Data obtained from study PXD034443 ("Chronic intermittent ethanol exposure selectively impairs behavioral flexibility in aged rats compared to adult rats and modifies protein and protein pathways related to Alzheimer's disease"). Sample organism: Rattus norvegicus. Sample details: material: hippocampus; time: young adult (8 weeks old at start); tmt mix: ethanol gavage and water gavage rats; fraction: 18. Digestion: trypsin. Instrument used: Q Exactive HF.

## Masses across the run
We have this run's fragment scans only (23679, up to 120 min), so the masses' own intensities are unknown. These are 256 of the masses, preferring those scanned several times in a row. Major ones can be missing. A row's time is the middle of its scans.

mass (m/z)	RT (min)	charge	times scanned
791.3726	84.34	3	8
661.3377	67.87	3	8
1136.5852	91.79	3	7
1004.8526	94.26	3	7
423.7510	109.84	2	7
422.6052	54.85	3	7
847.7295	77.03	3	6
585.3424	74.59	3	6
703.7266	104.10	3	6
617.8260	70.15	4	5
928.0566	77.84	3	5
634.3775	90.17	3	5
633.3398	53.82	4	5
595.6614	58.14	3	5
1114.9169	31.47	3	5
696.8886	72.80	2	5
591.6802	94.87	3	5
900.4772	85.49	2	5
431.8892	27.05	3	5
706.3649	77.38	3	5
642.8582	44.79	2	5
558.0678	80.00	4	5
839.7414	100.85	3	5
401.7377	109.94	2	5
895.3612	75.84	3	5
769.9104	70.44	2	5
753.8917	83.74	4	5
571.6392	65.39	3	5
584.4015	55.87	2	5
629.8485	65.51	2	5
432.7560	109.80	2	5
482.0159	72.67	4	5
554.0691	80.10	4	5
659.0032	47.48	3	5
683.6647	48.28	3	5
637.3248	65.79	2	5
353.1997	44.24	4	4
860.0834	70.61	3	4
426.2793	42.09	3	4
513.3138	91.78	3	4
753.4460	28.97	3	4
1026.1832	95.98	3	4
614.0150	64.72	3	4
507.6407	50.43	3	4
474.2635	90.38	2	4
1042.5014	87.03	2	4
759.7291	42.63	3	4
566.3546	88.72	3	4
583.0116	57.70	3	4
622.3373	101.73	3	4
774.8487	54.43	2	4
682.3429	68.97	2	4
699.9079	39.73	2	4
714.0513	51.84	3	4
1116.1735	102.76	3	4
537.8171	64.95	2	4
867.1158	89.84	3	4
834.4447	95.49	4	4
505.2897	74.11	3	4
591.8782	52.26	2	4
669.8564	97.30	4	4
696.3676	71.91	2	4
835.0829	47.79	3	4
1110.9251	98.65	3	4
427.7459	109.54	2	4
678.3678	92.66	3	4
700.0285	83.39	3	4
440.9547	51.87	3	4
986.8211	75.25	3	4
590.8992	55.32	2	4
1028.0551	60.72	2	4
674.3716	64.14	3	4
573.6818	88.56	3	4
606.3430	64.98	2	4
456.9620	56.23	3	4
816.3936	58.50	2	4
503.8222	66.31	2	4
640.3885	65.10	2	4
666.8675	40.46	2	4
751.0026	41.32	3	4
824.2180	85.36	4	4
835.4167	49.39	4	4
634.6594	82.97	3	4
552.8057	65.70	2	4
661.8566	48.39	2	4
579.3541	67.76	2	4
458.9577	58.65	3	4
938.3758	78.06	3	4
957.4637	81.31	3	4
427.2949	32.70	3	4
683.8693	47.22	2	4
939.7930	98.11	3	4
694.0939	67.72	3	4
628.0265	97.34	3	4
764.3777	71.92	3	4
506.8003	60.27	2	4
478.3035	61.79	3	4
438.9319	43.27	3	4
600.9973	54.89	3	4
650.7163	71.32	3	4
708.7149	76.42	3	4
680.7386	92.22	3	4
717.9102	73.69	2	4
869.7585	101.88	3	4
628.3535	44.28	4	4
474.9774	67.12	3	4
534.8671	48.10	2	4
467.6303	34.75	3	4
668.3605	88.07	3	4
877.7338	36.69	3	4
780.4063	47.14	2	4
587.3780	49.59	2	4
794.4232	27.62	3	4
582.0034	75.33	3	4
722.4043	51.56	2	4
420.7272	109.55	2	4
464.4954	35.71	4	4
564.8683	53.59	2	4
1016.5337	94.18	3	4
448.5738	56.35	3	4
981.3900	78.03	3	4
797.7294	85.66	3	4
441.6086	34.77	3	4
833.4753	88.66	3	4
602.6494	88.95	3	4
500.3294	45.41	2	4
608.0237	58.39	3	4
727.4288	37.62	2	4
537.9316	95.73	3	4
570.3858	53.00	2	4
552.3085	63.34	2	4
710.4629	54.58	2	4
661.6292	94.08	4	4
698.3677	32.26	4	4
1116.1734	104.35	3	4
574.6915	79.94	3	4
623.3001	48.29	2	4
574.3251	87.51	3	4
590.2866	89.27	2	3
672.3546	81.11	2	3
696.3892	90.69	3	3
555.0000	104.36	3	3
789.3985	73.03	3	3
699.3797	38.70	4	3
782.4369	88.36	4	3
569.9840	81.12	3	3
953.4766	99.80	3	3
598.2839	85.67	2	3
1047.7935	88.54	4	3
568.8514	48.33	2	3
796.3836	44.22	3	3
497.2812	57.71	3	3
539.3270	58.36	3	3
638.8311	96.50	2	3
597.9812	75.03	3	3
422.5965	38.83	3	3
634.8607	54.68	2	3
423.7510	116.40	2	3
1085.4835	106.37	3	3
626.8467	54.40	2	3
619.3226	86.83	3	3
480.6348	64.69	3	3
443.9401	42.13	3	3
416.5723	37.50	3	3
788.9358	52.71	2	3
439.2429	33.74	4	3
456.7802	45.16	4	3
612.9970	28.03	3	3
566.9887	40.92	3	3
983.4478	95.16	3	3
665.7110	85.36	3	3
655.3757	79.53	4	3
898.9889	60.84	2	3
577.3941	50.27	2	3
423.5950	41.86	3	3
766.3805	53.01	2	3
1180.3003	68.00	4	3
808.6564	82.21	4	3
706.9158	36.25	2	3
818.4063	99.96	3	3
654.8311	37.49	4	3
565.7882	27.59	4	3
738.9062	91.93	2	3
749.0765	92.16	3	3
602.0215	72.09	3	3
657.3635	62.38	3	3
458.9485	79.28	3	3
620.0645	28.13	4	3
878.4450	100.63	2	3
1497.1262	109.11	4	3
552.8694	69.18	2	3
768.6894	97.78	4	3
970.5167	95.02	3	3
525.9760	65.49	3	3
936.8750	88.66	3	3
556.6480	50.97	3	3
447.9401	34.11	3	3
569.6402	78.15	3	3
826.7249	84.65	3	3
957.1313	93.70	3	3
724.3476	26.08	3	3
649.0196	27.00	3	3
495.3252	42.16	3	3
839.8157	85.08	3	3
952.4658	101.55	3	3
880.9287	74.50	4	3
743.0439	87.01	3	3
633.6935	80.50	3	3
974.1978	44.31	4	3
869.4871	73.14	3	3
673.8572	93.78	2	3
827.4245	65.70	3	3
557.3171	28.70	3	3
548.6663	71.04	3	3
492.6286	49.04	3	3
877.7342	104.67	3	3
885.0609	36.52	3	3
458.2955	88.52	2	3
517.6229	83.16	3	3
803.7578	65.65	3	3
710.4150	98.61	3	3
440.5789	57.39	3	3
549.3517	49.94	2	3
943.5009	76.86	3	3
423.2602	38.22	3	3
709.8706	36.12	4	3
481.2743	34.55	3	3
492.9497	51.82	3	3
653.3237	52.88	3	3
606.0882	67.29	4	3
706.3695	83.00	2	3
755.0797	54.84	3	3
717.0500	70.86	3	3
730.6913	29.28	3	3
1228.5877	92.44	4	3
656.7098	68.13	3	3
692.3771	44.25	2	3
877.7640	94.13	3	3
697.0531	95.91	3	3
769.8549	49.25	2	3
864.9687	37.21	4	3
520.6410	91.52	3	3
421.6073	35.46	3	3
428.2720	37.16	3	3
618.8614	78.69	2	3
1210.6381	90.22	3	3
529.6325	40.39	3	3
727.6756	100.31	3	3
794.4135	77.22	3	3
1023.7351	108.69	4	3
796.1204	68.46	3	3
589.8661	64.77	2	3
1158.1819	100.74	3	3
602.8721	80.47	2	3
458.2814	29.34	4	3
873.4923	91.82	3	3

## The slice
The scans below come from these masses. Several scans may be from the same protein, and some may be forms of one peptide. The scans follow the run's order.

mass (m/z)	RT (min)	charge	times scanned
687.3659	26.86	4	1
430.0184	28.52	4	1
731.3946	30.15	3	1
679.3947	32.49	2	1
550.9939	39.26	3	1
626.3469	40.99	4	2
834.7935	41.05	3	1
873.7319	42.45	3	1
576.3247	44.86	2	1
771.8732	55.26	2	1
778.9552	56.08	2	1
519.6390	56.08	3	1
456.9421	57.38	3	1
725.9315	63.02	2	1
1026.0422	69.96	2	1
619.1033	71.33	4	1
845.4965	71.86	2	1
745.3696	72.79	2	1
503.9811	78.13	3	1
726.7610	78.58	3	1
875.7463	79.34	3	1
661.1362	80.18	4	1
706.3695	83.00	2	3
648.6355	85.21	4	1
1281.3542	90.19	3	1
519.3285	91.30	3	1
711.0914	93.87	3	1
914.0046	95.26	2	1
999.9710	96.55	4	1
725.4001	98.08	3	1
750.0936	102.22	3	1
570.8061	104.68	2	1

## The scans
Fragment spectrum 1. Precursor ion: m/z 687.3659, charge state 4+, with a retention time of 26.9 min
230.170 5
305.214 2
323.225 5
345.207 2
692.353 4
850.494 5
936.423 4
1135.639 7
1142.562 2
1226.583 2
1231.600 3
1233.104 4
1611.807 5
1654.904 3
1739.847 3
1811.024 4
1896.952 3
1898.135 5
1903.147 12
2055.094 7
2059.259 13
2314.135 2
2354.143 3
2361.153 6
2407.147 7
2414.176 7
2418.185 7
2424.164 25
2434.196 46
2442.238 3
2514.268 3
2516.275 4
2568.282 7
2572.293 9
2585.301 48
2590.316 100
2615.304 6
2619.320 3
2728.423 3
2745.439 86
Matched peaks: y6 at 850.49 | y8 at 1135.64 | y11 at 1811.02 | y13 at 2055.09 | b5 at 692.35 | b7 at 936.42 | b10 at 1611.81 | b12 at 1896.95 | tag ion at 305.21
Matches: {"[+304.2071]-SAGGDEN[+0.9840]K[+304.2071]ENERPSAGSK[+304.2071]": 0.55, "[+304.2071]-SAGGDENK[+304.2071]EN[+0.9840]ERPSAGSK[+304.2071]": 0.05}

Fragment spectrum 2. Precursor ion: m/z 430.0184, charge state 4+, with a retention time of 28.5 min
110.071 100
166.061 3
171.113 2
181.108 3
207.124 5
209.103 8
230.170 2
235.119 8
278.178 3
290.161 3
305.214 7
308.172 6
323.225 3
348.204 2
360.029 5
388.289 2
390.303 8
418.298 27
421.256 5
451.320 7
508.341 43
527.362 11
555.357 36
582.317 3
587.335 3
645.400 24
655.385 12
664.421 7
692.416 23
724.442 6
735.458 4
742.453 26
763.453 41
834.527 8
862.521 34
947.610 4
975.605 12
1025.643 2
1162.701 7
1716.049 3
Matched peaks: y1 at 451.32 | y2 at 508.34 | y3 at 645.40 | y4 at 742.45 | y7 at 1025.64 | y8 at 1162.70 | b1 at 418.30 | b2 at 555.36 | b3 at 692.42 | b4 at 763.45 | b5 at 862.52 | b6 at 975.61 | y4-18 at 724.44 | a1 at 390.30 | a2 at 527.36 | a3 at 664.42 | a4 at 735.46 | a5 at 834.53 | a6 at 947.61 | int. AV at 171.11 | int. HA-28 at 181.11 | int. PH-28 at 207.12 | int. HA at 209.10 | int. PH at 235.12 | int. HAV at 308.17 | int. IPH at 348.20 | int. HAVI at 421.26 | immonium H at 110.07 | tag ion at 305.21
Matches: {"[+304.2071]-LHHAVIPHGK[+304.2071]": 0.99}

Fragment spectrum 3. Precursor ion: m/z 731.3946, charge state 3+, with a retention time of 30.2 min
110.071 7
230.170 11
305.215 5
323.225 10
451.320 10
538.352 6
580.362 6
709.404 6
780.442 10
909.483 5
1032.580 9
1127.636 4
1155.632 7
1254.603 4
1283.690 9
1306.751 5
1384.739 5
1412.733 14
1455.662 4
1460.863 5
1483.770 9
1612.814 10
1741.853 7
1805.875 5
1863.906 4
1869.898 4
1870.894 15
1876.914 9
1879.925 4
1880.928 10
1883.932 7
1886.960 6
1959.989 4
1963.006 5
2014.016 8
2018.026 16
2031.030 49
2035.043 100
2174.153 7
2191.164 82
Matched peaks: y1 at 451.32 | y2 at 580.36 | y3 at 709.40 | y4 at 780.44 | y5 at 909.48 | y9 at 1455.66 | b4 at 1155.63 | b5 at 1283.69 | b6 at 1412.73 | b7 at 1483.77 | b8 at 1612.81 | b9 at 1741.85 | a4 at 1127.64 | a6 at 1384.74 | tag ion at 305.22
Matches: {"[+304.2071]-K[+304.2071]EC[+57.0215]EQEAEEK[+304.2071]": 0.99}

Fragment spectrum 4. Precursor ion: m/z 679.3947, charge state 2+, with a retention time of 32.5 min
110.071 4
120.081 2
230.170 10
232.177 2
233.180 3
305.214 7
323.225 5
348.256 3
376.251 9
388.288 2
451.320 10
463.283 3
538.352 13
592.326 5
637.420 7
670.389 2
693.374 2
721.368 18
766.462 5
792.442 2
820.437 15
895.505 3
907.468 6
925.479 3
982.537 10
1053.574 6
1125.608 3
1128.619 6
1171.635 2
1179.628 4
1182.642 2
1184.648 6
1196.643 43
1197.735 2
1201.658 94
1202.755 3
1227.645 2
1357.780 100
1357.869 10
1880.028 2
Matched peaks: y1 at 451.32 | y2 at 538.35 | y3 at 637.42 | y4 at 766.46 | y5 at 895.51 | y6 at 982.54 | b1 at 376.25 | b2 at 463.28 | b3 at 592.33 | b4 at 721.37 | b5 at 820.44 | b6 at 907.47 | a1 at 348.26 | a4 at 693.37 | a5 at 792.44 | precursor-18^2+ at 670.39 | precursor at 1357.78 | tag ion at 305.21
Matches: {"[+304.2071]-ASEEVSK[+304.2071]": 0.99}

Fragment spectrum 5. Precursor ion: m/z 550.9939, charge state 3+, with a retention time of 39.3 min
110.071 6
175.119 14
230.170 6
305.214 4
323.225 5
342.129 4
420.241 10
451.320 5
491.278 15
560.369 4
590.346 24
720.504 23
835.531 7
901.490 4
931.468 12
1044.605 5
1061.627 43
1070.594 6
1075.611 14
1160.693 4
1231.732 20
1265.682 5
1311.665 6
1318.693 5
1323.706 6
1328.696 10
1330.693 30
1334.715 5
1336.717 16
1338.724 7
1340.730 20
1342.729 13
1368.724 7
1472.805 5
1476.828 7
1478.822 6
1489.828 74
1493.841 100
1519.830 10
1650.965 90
Matched peaks: y1 at 175.12 | y3 at 720.50 | y4 at 835.53 | y6 at 1061.63 | y7 at 1160.69 | y8 at 1231.73 | b1 at 420.24 | b2 at 491.28 | b3 at 590.35 | b6 at 931.47 | y6-17 at 1044.61 | precursor at 1650.97 | int. PED at 342.13 | tag ion at 305.21
Matches: {"[+304.2071]-DAVPEDIK[+304.2071]R": 0.99}

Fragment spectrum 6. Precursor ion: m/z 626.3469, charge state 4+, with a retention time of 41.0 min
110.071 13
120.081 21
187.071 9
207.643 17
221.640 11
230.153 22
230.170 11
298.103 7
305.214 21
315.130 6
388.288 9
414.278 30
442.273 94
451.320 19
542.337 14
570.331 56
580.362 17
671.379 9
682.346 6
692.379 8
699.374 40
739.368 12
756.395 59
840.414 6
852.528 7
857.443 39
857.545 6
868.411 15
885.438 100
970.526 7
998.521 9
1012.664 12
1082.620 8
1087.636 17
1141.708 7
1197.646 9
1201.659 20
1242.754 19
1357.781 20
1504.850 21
Matched peaks: y1 at 451.32 | y2 at 580.36 | y3 at 1012.66 | y4 at 1141.71 | y5 at 1242.75 | y6 at 1357.78 | y7 at 1504.85 | b1 at 442.27 | b1^2+ at 221.64 | b2 at 570.33 | b3 at 699.37 | b4 at 756.40 | b5 at 885.44 | b6 at 998.52 | b3-17 at 682.35 | b4-17 at 739.37 | b5-17 at 868.41 | a1 at 414.28 | a2 at 542.34 | a3 at 671.38 | a5 at 857.44 | a6 at 970.53 | int. EG at 187.07 | int. QEG at 315.13 | immonium H at 110.07 | immonium F at 120.08 | tag ion at 305.21
Matches: {"[+304.2071]-HQEGEIFDTEK[+304.2071]EK[+304.2071]": 0.99}

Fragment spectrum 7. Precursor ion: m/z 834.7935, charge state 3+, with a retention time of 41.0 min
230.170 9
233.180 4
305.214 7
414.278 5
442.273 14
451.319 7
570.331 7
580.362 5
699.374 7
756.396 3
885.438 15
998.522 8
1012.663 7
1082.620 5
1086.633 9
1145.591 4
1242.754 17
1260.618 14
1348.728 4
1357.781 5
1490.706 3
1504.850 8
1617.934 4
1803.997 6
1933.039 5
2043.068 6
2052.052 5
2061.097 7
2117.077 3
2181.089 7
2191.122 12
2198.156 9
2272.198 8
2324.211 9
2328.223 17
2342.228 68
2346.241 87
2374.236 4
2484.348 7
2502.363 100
The same neutral mass as scan 6, at another charge and at about the same time. Shared peaks include that scan's b5, b6, y1, y2, y3, y5, y6 and y7.
Matched peaks: y1 at 451.32 | y2 at 580.36 | y3 at 1012.66 | y5 at 1242.75 | y6 at 1357.78 | y7 at 1504.85 | y8 at 1617.93 | y10 at 1804.00 | y11 at 1933.04 | y12 at 2061.10 | b1 at 442.27 | b2 at 570.33 | b3 at 699.37 | b4 at 756.40 | b5 at 885.44 | b6 at 998.52 | b7 at 1145.59 | b8 at 1260.62 | b10 at 1490.71 | b12 at 2052.05 | a1 at 414.28 | precursor at 2502.36 | tag ion at 305.21
Matches: {"[+304.2071]-HQEGEIFDTEK[+304.2071]EK[+304.2071]": 0.99}

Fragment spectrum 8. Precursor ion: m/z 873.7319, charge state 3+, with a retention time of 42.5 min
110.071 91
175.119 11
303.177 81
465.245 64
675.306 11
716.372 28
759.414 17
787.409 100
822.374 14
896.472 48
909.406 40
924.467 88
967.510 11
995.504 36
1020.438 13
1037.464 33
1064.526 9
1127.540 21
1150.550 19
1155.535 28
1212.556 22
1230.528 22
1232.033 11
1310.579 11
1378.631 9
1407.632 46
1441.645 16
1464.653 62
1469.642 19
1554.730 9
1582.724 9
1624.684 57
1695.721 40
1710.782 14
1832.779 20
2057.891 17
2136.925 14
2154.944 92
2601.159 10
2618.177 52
Matched peaks: y1 at 175.12 | y2 at 303.18 | y5 at 675.31 | y6 at 822.37 | y7 at 909.41 | y8 at 1037.46 | y9 at 1150.55 | y10 at 1310.58 | y11 at 1407.63 | y12 at 1464.65 | y13 at 1624.68 | y14 at 1695.72 | y15 at 1832.78 | y18 at 2057.89 | y19 at 2154.94 | b1 at 465.25 | b4 at 716.37 | b5 at 787.41 | b6 at 924.47 | b7 at 995.50 | b8 at 1155.54 | b9 at 1212.56 | b11 at 1469.64 | b12 at 1582.72 | b13 at 1710.78 | y8-17 at 1020.44 | y19-18 at 2136.93 | a5 at 759.41 | a6 at 896.47 | a7 at 967.51 | a8 at 1127.54 | a11 at 1441.65 | a12 at 1554.73 | immonium H at 110.07
Matches: {"[+304.2071]-C[+57.0215]PPGAHAC[+57.0215]GPC[+57.0215]LQSFQEDQR": 0.99}

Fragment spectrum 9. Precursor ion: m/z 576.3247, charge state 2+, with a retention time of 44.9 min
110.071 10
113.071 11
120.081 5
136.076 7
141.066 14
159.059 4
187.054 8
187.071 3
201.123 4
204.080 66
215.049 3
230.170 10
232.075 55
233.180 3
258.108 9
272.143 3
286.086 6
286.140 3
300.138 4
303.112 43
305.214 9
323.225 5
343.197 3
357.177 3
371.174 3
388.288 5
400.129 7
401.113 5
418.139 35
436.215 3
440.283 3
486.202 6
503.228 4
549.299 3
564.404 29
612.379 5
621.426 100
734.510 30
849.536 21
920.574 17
Matched peaks: y2 at 564.40 | y3 at 621.43 | y4 at 734.51 | y5 at 849.54 | y6 at 920.57 | b2 at 232.08 | b3 at 303.11 | b4 at 418.14 | b4-18 at 400.13 | a2 at 204.08 | int. AD at 187.07 | int. AAD at 258.11 | int. DLG at 286.14 | int. ADLG at 357.18 | tag ion at 305.21
Matches: {"C[+57.0215]AADLGLK[+304.2071]": 0.99}

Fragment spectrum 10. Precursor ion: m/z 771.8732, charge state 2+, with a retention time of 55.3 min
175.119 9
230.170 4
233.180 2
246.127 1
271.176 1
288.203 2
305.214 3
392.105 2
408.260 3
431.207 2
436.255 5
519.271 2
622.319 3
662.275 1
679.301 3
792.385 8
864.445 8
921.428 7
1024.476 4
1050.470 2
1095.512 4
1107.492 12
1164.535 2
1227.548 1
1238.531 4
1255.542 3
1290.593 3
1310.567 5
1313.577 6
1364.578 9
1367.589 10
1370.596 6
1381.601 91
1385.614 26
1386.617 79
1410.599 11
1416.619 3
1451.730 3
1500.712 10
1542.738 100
Matched peaks: y1 at 175.12 | y2 at 288.20 | y4 at 519.27 | y5 at 679.30 | y6 at 792.39 | y7 at 921.43 | y8 at 1050.47 | y9 at 1107.49 | b1 at 436.26 | b3 at 622.32 | b5 at 864.45 | b6 at 1024.48 | b7 at 1095.51 | b8 at 1255.54 | y2-17 at 271.18 | y3-17 at 431.21 | y5-17 at 662.28 | a1 at 408.26 | a8 at 1227.55 | precursor at 1542.74 | tag ion at 305.21
Matches: {"[+304.2071]-MGEEIC[+57.0215]AC[+57.0215]IR": 0.99}

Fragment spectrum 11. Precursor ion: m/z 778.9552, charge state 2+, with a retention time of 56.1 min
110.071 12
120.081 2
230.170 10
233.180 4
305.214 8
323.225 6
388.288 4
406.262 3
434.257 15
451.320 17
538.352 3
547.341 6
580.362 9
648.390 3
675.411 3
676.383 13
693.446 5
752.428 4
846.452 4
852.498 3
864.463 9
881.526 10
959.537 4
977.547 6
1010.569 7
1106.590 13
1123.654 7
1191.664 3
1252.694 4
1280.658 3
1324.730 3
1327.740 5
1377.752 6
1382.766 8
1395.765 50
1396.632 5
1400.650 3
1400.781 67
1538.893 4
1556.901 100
Matched peaks: y1 at 451.32 | y2 at 580.36 | y3 at 693.45 | y5 at 881.53 | y6 at 1010.57 | y7 at 1123.65 | b1 at 434.26 | b2 at 547.34 | b3 at 676.38 | b5 at 864.46 | b6 at 977.55 | b7 at 1106.59 | b5-18 at 846.45 | b6-18 at 959.54 | a1 at 406.26 | a3 at 648.39 | precursor at 1556.90 | tag ion at 305.21
Matches: {"[+304.2071]-ELETSLEK[+304.2071]": 0.99}

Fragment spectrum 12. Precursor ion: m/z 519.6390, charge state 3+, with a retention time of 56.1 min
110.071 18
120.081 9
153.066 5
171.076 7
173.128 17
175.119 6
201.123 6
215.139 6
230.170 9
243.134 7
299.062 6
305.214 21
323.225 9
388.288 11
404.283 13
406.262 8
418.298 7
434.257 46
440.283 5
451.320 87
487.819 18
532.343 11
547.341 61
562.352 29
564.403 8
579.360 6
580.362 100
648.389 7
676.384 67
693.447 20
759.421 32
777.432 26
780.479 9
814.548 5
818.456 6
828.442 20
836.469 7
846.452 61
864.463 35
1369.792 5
Same neutral mass as scan 11, at another charge and at about the same time. Shared peaks include that scan's b1, b2, b3, b5, y1, y2 and y3.
Matched peaks: y1 at 451.32 | y2 at 580.36 | y3 at 693.45 | y4 at 780.48 | b1 at 434.26 | b2 at 547.34 | b3 at 676.38 | b4 at 777.43 | b5 at 864.46 | y2-18 at 562.35 | b4-18 at 759.42 | b5-18 at 846.45 | a1 at 406.26 | a3 at 648.39 | a5 at 836.47 | int. SL-28 at 173.13 | int. SL at 201.12 | int. LE-28 at 215.14 | int. LE at 243.13 | tag ion at 305.21
Matches: {"[+304.2071]-ELETSLEK[+304.2071]": 0.99}

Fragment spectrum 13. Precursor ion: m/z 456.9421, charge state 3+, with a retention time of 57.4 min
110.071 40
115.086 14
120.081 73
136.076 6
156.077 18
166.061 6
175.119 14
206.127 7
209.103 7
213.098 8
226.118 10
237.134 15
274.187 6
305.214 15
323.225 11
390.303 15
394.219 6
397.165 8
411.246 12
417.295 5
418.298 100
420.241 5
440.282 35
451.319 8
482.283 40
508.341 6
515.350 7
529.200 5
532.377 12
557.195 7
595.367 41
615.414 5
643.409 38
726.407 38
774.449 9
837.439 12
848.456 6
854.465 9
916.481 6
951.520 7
Matched peaks: y1 at 175.12 | y2 at 274.19 | y3 at 411.25 | y3^2+ at 206.13 | y4 at 482.28 | y5 at 595.37 | y6 at 726.41 | y7 at 854.47 | y8 at 951.52 | b1 at 418.30 | b2 at 515.35 | b3 at 643.41 | b4 at 774.45 | y3-17 at 394.22 | y7-17 at 837.44 | a1 at 390.30 | a3 at 615.41 | int. AH at 209.10 | int. PQ at 226.12 | int. HV at 237.13 | immonium H at 110.07 | tag ion at 305.21
Matches: {"[+304.2071]-LPQMLAHVR": 0.99}

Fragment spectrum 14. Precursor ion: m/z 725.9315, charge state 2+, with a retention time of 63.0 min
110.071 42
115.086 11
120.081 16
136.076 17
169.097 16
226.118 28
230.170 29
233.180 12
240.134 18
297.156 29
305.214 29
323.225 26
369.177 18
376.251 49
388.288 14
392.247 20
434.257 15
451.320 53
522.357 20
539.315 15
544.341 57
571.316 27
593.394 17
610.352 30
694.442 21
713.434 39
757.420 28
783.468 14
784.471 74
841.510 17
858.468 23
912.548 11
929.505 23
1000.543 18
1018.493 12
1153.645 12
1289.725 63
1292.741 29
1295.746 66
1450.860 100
Matched peaks: y1 at 451.32 | y2 at 522.36 | y3 at 593.39 | y4 at 694.44 | y5 at 841.51 | y6 at 912.55 | b1 at 392.25 | b2 at 539.32 | b3 at 610.35 | b4 at 757.42 | b5 at 858.47 | b6 at 929.51 | b7 at 1000.54 | precursor at 1450.86 | immonium F at 120.08 | tag ion at 305.21
Matches: {"[+304.2071]-SFAFTAAK[+304.2071]": 0.99}

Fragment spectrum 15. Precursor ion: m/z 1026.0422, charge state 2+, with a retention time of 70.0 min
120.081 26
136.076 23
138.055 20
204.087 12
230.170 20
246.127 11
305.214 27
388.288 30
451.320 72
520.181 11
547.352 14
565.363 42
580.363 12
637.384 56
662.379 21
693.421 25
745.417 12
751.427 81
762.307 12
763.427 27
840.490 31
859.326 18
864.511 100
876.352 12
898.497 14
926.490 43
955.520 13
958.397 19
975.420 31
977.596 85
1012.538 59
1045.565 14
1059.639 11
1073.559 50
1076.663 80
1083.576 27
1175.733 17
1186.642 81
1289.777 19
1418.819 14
Matched peaks: y1 at 451.32 | y2 at 580.36 | y3 at 637.38 | y4 at 751.43 | y5 at 864.51 | y6 at 977.60 | y7 at 1076.66 | y8 at 1175.73 | y9 at 1289.78 | y10 at 1418.82 | b5 at 520.18 | b7 at 762.31 | b8 at 876.35 | b9 at 975.42 | y7-17 at 1059.64 | b8-17 at 859.33 | b9-17 at 958.40 | tag ion at 305.21
Matches: {"SGTNC[+57.0215]LENVVILNGEK[+304.2071]": 0.99}

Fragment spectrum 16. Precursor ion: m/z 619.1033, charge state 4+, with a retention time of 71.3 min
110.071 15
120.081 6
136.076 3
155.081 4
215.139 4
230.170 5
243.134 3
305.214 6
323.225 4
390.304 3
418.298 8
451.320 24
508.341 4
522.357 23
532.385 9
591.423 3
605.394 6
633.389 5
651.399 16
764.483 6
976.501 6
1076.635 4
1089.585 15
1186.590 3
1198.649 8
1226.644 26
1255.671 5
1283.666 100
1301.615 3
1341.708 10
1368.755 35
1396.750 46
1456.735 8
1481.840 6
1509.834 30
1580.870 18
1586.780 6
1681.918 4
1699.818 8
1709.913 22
Matched peaks: y1 at 451.32 | y2 at 522.36 | y3 at 651.40 | y4 at 764.48 | b5 at 976.50 | b6 at 1089.59 | b7 at 1226.64 | b8 at 1283.67 | b9 at 1396.75 | b10 at 1509.83 | b11 at 1580.87 | b12 at 1709.91 | y3-18 at 633.39 | a7 at 1198.65 | a8 at 1255.67 | a9 at 1368.76 | a10 at 1481.84 | a12 at 1681.92 | int. EL-28 at 215.14 | int. EL at 243.13 | immonium H at 110.07 | tag ion at 305.21
Matches: {"[+304.2071]-QREEELHGILAELEAK[+304.2071]": 0.99}

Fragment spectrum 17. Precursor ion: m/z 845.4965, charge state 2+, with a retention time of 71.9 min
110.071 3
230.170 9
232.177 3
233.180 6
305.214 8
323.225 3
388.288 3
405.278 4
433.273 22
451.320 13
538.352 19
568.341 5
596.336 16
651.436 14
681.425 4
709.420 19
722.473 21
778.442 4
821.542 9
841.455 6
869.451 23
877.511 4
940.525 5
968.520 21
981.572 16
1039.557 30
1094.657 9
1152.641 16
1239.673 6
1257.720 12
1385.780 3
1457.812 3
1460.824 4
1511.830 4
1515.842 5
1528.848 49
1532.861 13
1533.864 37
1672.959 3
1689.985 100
Matched peaks: y1 at 451.32 | y2 at 538.35 | y3 at 651.44 | y4 at 722.47 | y5 at 821.54 | y6 at 981.57 | y7 at 1094.66 | y8 at 1257.72 | b1 at 433.27 | b2 at 596.34 | b3 at 709.42 | b4 at 869.45 | b5 at 968.52 | b6 at 1039.56 | b7 at 1152.64 | b8 at 1239.67 | a1 at 405.28 | a2 at 568.34 | a3 at 681.43 | a4 at 841.46 | a5 at 940.53 | precursor at 1689.99 | tag ion at 305.21
Matches: {"[+304.2071]-QYLC[+57.0215]VALSK[+304.2071]": 0.99}

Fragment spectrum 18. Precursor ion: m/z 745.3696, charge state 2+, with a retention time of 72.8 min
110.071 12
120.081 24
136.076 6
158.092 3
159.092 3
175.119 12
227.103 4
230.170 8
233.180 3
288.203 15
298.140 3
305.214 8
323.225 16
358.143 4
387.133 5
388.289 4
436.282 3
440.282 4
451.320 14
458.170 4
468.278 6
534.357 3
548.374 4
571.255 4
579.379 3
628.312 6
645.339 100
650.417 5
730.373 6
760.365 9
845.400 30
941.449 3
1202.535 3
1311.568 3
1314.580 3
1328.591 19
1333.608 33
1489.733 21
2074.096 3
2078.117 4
Matched peaks: y1 at 175.12 | y2 at 288.20 | y5 at 645.34 | y6 at 760.37 | b1 at 468.28 | b3 at 730.37 | b4 at 845.40 | b7 at 1202.54 | y1-17 at 158.09 | y5-17 at 628.31 | a1 at 440.28 | precursor at 1489.73 | int. PME at 358.14 | immonium F at 120.08 | immonium Y at 136.08 | tag ion at 305.21
Matches: {"[+304.2071]-YFDDPMELR": 0.99}

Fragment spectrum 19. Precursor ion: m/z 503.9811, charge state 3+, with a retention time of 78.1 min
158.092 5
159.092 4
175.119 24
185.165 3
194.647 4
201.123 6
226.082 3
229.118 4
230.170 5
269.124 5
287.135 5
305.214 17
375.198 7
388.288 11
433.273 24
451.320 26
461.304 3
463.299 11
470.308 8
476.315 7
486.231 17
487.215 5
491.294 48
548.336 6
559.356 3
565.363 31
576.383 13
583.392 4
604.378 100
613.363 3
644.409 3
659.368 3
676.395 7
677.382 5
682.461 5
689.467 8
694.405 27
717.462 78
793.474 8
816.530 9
Matched peaks: y1 at 451.32 | y2 at 565.36 | y3 at 694.41 | y4 at 793.47 | b1 at 491.29 | b2 at 604.38 | b3 at 717.46 | b4 at 816.53 | y2-17 at 548.34 | y3-18 at 676.40 | y3-17 at 677.38 | a1 at 463.30 | a2 at 576.38 | a3 at 689.47 | int. VE-28 at 201.12 | int. VE at 229.12 | immonium W at 159.09 | tag ion at 305.21
Matches: {"[+304.2071]-WLLVENK[+304.2071]": 0.99}

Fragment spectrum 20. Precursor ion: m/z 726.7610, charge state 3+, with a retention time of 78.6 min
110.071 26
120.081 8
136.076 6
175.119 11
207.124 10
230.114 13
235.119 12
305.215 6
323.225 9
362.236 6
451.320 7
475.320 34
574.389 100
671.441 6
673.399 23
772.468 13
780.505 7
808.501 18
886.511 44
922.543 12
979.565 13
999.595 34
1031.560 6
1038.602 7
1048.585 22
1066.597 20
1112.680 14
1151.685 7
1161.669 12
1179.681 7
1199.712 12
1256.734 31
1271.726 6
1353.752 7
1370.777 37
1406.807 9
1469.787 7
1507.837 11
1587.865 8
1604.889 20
Matched peaks: y1 at 175.12 | y6 at 673.40 | y7 at 772.47 | y8 at 886.51 | y9 at 999.60 | y10 at 1112.68 | y11 at 1199.71 | y12 at 1256.73 | y13 at 1370.78 | y14 at 1507.84 | y15 at 1604.89 | b1 at 362.24 | b2 at 475.32 | b3 at 574.39 | b4 at 671.44 | b5 at 808.50 | b6 at 922.54 | b7 at 979.57 | b8 at 1066.60 | b9 at 1179.68 | b11 at 1406.81 | y13-17 at 1353.75 | y15-17 at 1587.87 | b8-18 at 1048.59 | b9-18 at 1161.67 | a5 at 780.51 | a8 at 1038.60 | a9 at 1151.69 | int. PH-28 at 207.12 | int. PH at 235.12 | immonium H at 110.07 | tag ion at 305.22
Matches: {"[+304.2071]-GLVPHNGSLINVGSLLQR": 0.99}

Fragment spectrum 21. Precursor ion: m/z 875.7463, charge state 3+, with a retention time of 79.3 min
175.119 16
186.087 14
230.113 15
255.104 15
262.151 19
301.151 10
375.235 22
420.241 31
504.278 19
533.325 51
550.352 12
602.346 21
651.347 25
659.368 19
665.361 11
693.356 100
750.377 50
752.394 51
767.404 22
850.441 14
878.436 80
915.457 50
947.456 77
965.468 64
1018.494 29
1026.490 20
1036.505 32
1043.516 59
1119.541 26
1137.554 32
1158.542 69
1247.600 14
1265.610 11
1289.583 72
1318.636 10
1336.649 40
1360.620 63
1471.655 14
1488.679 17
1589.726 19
Matched peaks: y1 at 175.12 | y2 at 262.15 | y3 at 375.24 | y4 at 504.28 | y5 at 651.35 | y6 at 752.39 | y7 at 915.46 | y8 at 1043.52 | y9 at 1158.54 | y10 at 1289.58 | y11 at 1360.62 | y12 at 1488.68 | y13 at 1589.73 | b1 at 420.24 | b2 at 533.33 | b3 at 693.36 | b4 at 750.38 | b5 at 878.44 | b6 at 965.47 | b7 at 1036.51 | b8 at 1137.55 | b9 at 1265.61 | b10 at 1336.65 | y8-17 at 1026.49 | y12-17 at 1471.66 | b6-18 at 947.46 | b7-18 at 1018.49 | b8-18 at 1119.54 | b9-18 at 1247.60 | b10-18 at 1318.64 | a3 at 665.36 | a5 at 850.44 | int. GQ at 186.09 | int. TQ at 230.11 | int. ATQ at 301.15
Matches: {"[+304.2071]-DLC[+57.0215]GQSATQAMDQYTFELSR": 0.99}

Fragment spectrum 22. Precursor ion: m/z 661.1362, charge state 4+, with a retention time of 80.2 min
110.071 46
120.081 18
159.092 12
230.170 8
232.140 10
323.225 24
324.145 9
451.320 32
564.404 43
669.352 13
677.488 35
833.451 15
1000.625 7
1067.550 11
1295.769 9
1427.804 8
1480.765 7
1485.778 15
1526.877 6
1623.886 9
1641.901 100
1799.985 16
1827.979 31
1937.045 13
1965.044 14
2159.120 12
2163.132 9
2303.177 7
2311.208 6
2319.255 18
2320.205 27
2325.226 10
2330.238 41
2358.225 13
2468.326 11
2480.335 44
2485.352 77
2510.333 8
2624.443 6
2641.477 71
Matched peaks: no assignments
Matches: unknown

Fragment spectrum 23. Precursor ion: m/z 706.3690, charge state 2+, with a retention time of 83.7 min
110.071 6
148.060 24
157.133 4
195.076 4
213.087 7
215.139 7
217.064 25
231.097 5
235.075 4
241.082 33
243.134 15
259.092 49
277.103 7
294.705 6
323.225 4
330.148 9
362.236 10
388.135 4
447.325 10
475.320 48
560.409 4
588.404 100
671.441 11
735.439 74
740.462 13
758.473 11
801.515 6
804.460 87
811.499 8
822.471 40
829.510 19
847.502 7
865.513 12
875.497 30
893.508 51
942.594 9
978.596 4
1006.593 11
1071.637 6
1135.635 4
Matched peaks: y1 at 148.06 | y2 at 277.10 | b1 at 362.24 | b2 at 475.32 | b3 at 588.40 | b4 at 735.44 | b5 at 822.47 | b6 at 893.51 | b7 at 1006.59 | b8 at 1135.64 | y2-18 at 259.09 | y3-18 at 388.14 | b4-64 at 671.44 | b5-64 at 758.47 | b5-18 at 804.46 | b6-64 at 829.51 | b6-18 at 875.50 | b7-64 at 942.59 | b8-64 at 1071.64 | a2 at 447.33 | a3 at 560.41 | a6 at 865.51 | a7 at 978.60 | int. LE-28 at 215.14 | int. M[+15.9949]S-18 at 217.06 | int. M[+15.9949]S at 235.08 | int. LE at 243.13
Matches: {"[+304.2071]-GILM[+15.9949]SALEEE": 0.99}

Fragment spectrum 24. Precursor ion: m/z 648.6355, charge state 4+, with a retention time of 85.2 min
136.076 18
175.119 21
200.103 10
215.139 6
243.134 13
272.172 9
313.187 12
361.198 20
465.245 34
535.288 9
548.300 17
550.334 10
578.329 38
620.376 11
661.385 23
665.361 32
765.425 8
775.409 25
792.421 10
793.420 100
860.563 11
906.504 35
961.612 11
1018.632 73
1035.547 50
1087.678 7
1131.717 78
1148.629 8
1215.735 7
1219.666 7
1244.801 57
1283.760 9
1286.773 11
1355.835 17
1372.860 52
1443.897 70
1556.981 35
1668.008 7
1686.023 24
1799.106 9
Matched peaks: y1 at 175.12 | y2 at 272.17 | y5 at 860.56 | y6 at 961.61 | y7 at 1018.63 | y8 at 1131.72 | y9 at 1244.80 | y10 at 1372.86 | y11 at 1443.90 | y12 at 1556.98 | y13 at 1686.02 | y14 at 1799.11 | b1 at 465.25 | b2 at 578.33 | b3 at 665.36 | b4 at 793.42 | b5 at 906.50 | b6 at 1035.55 | b7 at 1148.63 | b8 at 1219.67 | y10-17 at 1355.84 | y13-18 at 1668.01 | b4-18 at 775.41 | a2 at 550.33 | a4 at 765.43 | int. AQ at 200.10 | int. LE-28 at 215.14 | int. LE at 243.13 | int. LAQ at 313.19
Matches: {"[+304.2071]-C[+57.0215]ISQLELAQLIGTGVK[+304.2071]PR": 0.99}

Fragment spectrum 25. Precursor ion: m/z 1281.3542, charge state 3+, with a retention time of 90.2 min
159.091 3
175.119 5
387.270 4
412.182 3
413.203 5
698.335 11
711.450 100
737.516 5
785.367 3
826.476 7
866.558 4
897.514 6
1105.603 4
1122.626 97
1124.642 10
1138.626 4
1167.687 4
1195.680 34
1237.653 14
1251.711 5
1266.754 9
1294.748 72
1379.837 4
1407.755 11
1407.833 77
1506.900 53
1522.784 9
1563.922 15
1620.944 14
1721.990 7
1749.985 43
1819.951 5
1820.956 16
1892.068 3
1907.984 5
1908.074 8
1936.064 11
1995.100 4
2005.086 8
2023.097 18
Matched peaks: y1 at 175.12 | y3 at 387.27 | y6 at 711.45 | y7 at 826.48 | y8 at 897.51 | y10 at 1122.63 | y11 at 1237.65 | y13 at 1407.76 | y14 at 1522.78 | y17 at 1819.95 | b1 at 737.52 | b2 at 866.56 | b4 at 1124.64 | b5 at 1195.68 | b6 at 1294.75 | b7 at 1407.83 | b8 at 1506.90 | b9 at 1563.92 | b10 at 1620.94 | b11 at 1749.99 | b12 at 1936.06 | b13 at 2023.10 | y10-17 at 1105.60 | b13-18 at 2005.09 | a5 at 1167.69 | a6 at 1266.75 | a7 at 1379.84 | a11 at 1721.99 | a12 at 1908.07 | a13 at 1995.10 | int. DPQA at 412.18 | int. PSLD at 413.20 | immonium W at 159.09
Matches: {"[+304.2071]-K[+304.2071]EEEAVLVGGEWSPSLDGLDPQADPQVLVR": 0.99}

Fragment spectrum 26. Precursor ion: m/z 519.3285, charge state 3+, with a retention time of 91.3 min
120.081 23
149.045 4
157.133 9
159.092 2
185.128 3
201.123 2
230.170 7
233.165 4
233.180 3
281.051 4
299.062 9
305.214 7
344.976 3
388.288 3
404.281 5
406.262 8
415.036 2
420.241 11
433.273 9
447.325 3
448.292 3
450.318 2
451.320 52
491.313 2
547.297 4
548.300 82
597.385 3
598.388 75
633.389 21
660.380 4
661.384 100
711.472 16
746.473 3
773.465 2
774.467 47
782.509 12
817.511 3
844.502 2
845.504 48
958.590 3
Matched peaks: y1 at 451.32 | y2 at 598.39 | y3 at 711.47 | y4 at 782.51 | b1 at 433.27 | b2 at 548.30 | b3 at 661.38 | b4 at 774.47 | b5 at 845.50 | b6 at 958.59 | a3 at 633.39 | a4 at 746.47 | a5 at 817.51 | int. LA-28 at 157.13 | int. LA at 185.13 | immonium F at 120.08 | tag ion at 305.21
Matches: {"[+304.2071]-QDILAIFK[+304.2071]": 0.99}

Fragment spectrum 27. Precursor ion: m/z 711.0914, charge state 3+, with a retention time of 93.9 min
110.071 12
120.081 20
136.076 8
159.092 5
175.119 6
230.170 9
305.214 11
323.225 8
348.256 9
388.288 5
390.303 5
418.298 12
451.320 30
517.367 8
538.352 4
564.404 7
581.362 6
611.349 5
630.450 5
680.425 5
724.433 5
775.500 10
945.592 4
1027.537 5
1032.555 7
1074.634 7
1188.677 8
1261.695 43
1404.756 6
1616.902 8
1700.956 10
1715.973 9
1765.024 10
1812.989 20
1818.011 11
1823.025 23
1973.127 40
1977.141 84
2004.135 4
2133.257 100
Matched peaks: no assignments
Matches: none found

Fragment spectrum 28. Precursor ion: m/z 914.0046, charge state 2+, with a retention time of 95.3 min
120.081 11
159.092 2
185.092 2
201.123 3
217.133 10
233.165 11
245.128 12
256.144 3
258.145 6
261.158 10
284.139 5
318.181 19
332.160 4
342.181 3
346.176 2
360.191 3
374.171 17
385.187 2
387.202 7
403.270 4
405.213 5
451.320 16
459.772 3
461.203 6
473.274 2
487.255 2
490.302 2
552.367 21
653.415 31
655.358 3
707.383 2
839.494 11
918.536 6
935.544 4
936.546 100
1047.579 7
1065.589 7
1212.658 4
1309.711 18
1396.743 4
Matched peaks: y1 at 451.32 | y2 at 552.37 | y3 at 653.42 | y4 at 839.49 | y5 at 936.55 | y6 at 1065.59 | y7 at 1212.66 | y8 at 1309.71 | y8^2+ at 655.36 | y9 at 1396.74 | b2 at 261.16 | b3 at 318.18 | y5-18 at 918.54 | y6-18 at 1047.58 | a2 at 233.17 | int. SP at 185.09 | int. LS at 201.12 | int. PF-28 at 217.13 | int. PF at 245.13 | int. PW-28 at 256.14 | int. GLS at 258.15 | int. PW at 284.14 | int. SPF at 332.16 | int. PFE at 374.17 | int. PWT at 385.19 | int. FGLS at 405.21 | int. SPFE at 461.20 | immonium F at 120.08 | immonium W at 159.09
Matches: {"LFGLSPFEPWTTK[+304.2071]": 0.99}

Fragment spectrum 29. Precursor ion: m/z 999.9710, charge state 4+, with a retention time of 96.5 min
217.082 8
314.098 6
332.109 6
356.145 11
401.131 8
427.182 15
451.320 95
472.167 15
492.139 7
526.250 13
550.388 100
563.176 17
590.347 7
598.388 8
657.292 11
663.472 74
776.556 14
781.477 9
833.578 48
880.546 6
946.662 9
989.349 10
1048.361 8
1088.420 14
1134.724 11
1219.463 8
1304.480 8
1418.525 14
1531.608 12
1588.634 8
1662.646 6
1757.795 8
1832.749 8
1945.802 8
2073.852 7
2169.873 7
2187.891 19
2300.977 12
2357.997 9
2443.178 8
Matched peaks: y1 at 451.32 | y2 at 550.39 | y3 at 663.47 | y4 at 776.56 | y5 at 833.58 | y6 at 946.66 | y8 at 1134.72 | b2 at 217.08 | b3 at 332.11 | b4 at 492.14 | b5 at 563.18 | b9 at 989.35 | b10 at 1088.42 | b11 at 1219.46 | b3-18 at 314.10 | int. PEE at 356.15 | int. APEE at 427.18 | int. PEEAV at 526.25 | int. PEEAVM at 657.29
Matches: {"DTDC[+57.0215]APEEAVMIGDDC[+57.0215]RDDVDGAQNIGMLGILVK[+304.2071]": 0.90}

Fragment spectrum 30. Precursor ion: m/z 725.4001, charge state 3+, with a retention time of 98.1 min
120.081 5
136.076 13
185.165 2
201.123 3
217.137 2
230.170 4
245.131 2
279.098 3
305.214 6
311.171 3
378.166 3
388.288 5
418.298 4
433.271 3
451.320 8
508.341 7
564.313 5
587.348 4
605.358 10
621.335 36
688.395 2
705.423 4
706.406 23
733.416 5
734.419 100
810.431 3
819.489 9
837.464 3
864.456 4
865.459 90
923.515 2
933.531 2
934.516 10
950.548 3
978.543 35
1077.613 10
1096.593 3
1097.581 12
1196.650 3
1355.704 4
Matched peaks: y1 at 451.32 | y2 at 508.34 | y3 at 605.36 | y4 at 706.41 | y5 at 819.49 | y6 at 934.52 | y7 at 1097.58 | y8 at 1196.65 | b2 at 433.27 | b3 at 564.31 | b4 at 621.34 | b5 at 734.42 | b6 at 865.46 | b7 at 978.54 | b8 at 1077.61 | b10 at 1355.70 | y3-18 at 587.35 | y4-18 at 688.40 | a6 at 837.46 | a7 at 950.55 | int. IM-28 at 217.14 | int. IM at 245.13 | int. YD at 279.10 | int. VYD at 378.17 | immonium Y at 136.08 | tag ion at 305.21
Matches: {"[+304.2071]-GAMGIMLVYDITN[-17.0265]GK[+304.2071]": 0.75}

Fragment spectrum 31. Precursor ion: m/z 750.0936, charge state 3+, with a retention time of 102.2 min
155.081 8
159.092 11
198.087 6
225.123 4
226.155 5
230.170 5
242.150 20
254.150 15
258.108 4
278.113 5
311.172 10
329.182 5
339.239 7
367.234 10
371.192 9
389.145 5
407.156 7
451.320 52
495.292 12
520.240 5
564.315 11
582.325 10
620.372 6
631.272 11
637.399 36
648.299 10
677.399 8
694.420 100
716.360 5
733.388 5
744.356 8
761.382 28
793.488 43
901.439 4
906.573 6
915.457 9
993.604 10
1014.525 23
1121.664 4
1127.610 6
Matched peaks: y1 at 451.32 | y2 at 637.40 | y3 at 694.42 | y4 at 793.49 | y5 at 906.57 | y6 at 993.60 | y7 at 1121.66 | b2 at 242.15 | b3 at 371.19 | b5 at 648.30 | b6 at 761.38 | b8 at 915.46 | b9 at 1014.53 | b10 at 1127.61 | y2-17 at 620.37 | y3-17 at 677.40 | b2-17 at 225.12 | b5-17 at 631.27 | b6-17 at 744.36 | a6 at 733.39 | int. PG at 155.08 | int. PGV at 254.15 | int. QE at 258.11 | int. YN at 278.11 | int. IQS-18 at 311.17 | int. IQS at 329.18 | int. IPGV at 367.23 | int. EYN-18 at 389.15 | int. EYN at 407.16 | int. PGVIQ at 495.29 | int. EYNI at 520.24 | int. PGVIQS at 582.33 | immonium W at 159.09
Matches: {"LQEYNIPGVIQSLVGWK[+304.2071]": 0.99}

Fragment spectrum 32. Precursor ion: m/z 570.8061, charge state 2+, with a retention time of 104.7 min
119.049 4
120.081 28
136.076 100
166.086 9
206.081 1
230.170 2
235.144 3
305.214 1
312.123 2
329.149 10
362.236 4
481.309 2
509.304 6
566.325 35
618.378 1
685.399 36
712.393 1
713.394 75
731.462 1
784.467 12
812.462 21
Matched peaks: y1 at 166.09 | y2 at 329.15 | b1 at 362.24 | b2 at 509.30 | b3 at 566.33 | b4 at 713.39 | b5 at 812.46 | a2 at 481.31 | a4 at 685.40 | a5 at 784.47 | immonium F at 120.08 | immonium Y at 136.08 | tag ion at 305.21
Matches: {"[+304.2071]-GFGFVYF": 0.99}

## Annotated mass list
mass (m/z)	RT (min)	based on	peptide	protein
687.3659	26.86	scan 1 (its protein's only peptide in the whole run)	[+304.2071]-SAGGDEN[+0.9840]K[+304.2071]ENERPSAGSK[+304.2071] (uncertain)	Srp68, if the peptide is right (rests on one peptide)
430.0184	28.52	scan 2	[+304.2071]-LHHAVIPHGK[+304.2071]	Ndufa9
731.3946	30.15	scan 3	[+304.2071]-K[+304.2071]EC[+57.0215]EQEAEEK[+304.2071]	Golga4
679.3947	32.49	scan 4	[+304.2071]-ASEEVSK[+304.2071]	Arfgef1
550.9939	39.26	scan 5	[+304.2071]-DAVPEDIK[+304.2071]R	Vwa8
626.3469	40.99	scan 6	[+304.2071]-HQEGEIFDTEK[+304.2071]EK[+304.2071]	Rpl6
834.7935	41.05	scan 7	[+304.2071]-HQEGEIFDTEK[+304.2071]EK[+304.2071]	Rpl6
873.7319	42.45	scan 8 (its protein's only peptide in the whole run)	[+304.2071]-C[+57.0215]PPGAHAC[+57.0215]GPC[+57.0215]LQSFQEDQR	Npdc1 (rests on one peptide)
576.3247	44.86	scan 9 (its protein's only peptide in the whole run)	C[+57.0215]AADLGLK[+304.2071]	Hint1 (rests on one peptide)
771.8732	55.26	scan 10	[+304.2071]-MGEEIC[+57.0215]AC[+57.0215]IR	Acsf2
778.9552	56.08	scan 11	[+304.2071]-ELETSLEK[+304.2071]	Golga4
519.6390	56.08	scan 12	[+304.2071]-ELETSLEK[+304.2071]	Golga4
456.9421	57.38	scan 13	[+304.2071]-LPQMLAHVR	Lrsam1
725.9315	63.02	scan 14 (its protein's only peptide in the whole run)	[+304.2071]-SFAFTAAK[+304.2071]	Ctif (rests on one peptide)
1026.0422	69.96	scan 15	SGTNC[+57.0215]LENVVILNGEK[+304.2071]	Arfgef1
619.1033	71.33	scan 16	[+304.2071]-QREEELHGILAELEAK[+304.2071]	Lrsam1
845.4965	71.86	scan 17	[+304.2071]-QYLC[+57.0215]VALSK[+304.2071]	Arfgef1 (or a close relative)
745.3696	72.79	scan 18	[+304.2071]-YFDDPMELR	Arfgap3
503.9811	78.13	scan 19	[+304.2071]-WLLVENK[+304.2071]	Vwa8
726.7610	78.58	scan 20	[+304.2071]-GLVPHNGSLINVGSLLQR	Ccar2
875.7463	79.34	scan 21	[+304.2071]-DLC[+57.0215]GQSATQAMDQYTFELSR	Gc
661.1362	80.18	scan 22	unassigned	-
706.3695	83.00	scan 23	[+304.2071]-GILM[+15.9949]SALEEE	Cds2
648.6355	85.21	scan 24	[+304.2071]-C[+57.0215]ISQLELAQLIGTGVK[+304.2071]PR	Arfgef1
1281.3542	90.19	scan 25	[+304.2071]-K[+304.2071]EEEAVLVGGEWSPSLDGLDPQADPQVLVR	Ccar2
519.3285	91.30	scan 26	[+304.2071]-QDILAIFK[+304.2071]	Arfgap3
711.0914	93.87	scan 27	unassigned	-
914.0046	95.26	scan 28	LFGLSPFEPWTTK[+304.2071]	Ndufa9
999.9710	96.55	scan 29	DTDC[+57.0215]APEEAVMIGDDC[+57.0215]RDDVDGAQNIGMLGILVK[+304.2071]	Hdhd2
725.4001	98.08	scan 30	[+304.2071]-GAMGIMLVYDITN[-17.0265]GK[+304.2071] (uncertain)	Rab10, if the peptide is right
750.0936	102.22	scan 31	LQEYNIPGVIQSLVGWK[+304.2071]	Cds2
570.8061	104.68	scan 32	[+304.2071]-GFGFVYF	Hnrnpa0

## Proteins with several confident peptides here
- Scans 2 and 28: 2 peptides of NADH dehydrogenase [ubiquinone] 1 alpha subcomplex subunit 9, mitochondrial (Ndufa9, Q5BK63). These scans cover residues 36-45 and 304-316 of its 377 residues.
- Scans 3, 11 and 12: 2 peptides of Golgin subfamily A member 4 (Golga4, Q5U4E6). These scans cover residues 617-624 and 2001-2010 of its 2259 residues.
- Scans 4, 15, 17 and 24: 4 peptides of Brefeldin A-inhibited guanine nucleotide-exchange protein 1 (Arfgef1, D4A631). These scans cover residues 480-488, 1047-1064, 1496-1511 and 1592-1598 of its 1846 residues. 1 of the peptides could also come from a close relative.
- Scans 5 and 19: 2 peptides of von Willebrand factor A domain-containing protein 8 (Vwa8, A0A0G2K3W1). These scans cover residues 1279-1285 and 1605-1613 of its 1905 residues.
- Scans 13 and 16: 2 peptides of E3 ubiquitin-protein ligase LRSAM1 (Lrsam1, A0A8I6AEY5). These scans cover residues 165-173 and 524-539 of its 727 residues.
- Scans 18 and 26: 2 peptides of ADP-ribosylation factor GTPase-activating protein 3 (Arfgap3, Q4KLN7). These scans cover residues 7-14 and 365-373 of its 525 residues.
- Scans 20 and 25: 2 peptides of Cell cycle and apoptosis regulator 2 (Ccar2, F1LM55). These scans cover residues 353-382 and 800-817 of its 922 residues.
- Scans 23 and 31: 2 peptides of Phosphatidate cytidylyltransferase 2 (Cds2, Q91XU8). These scans cover residues 311-327 and 434-443 of its 443 residues.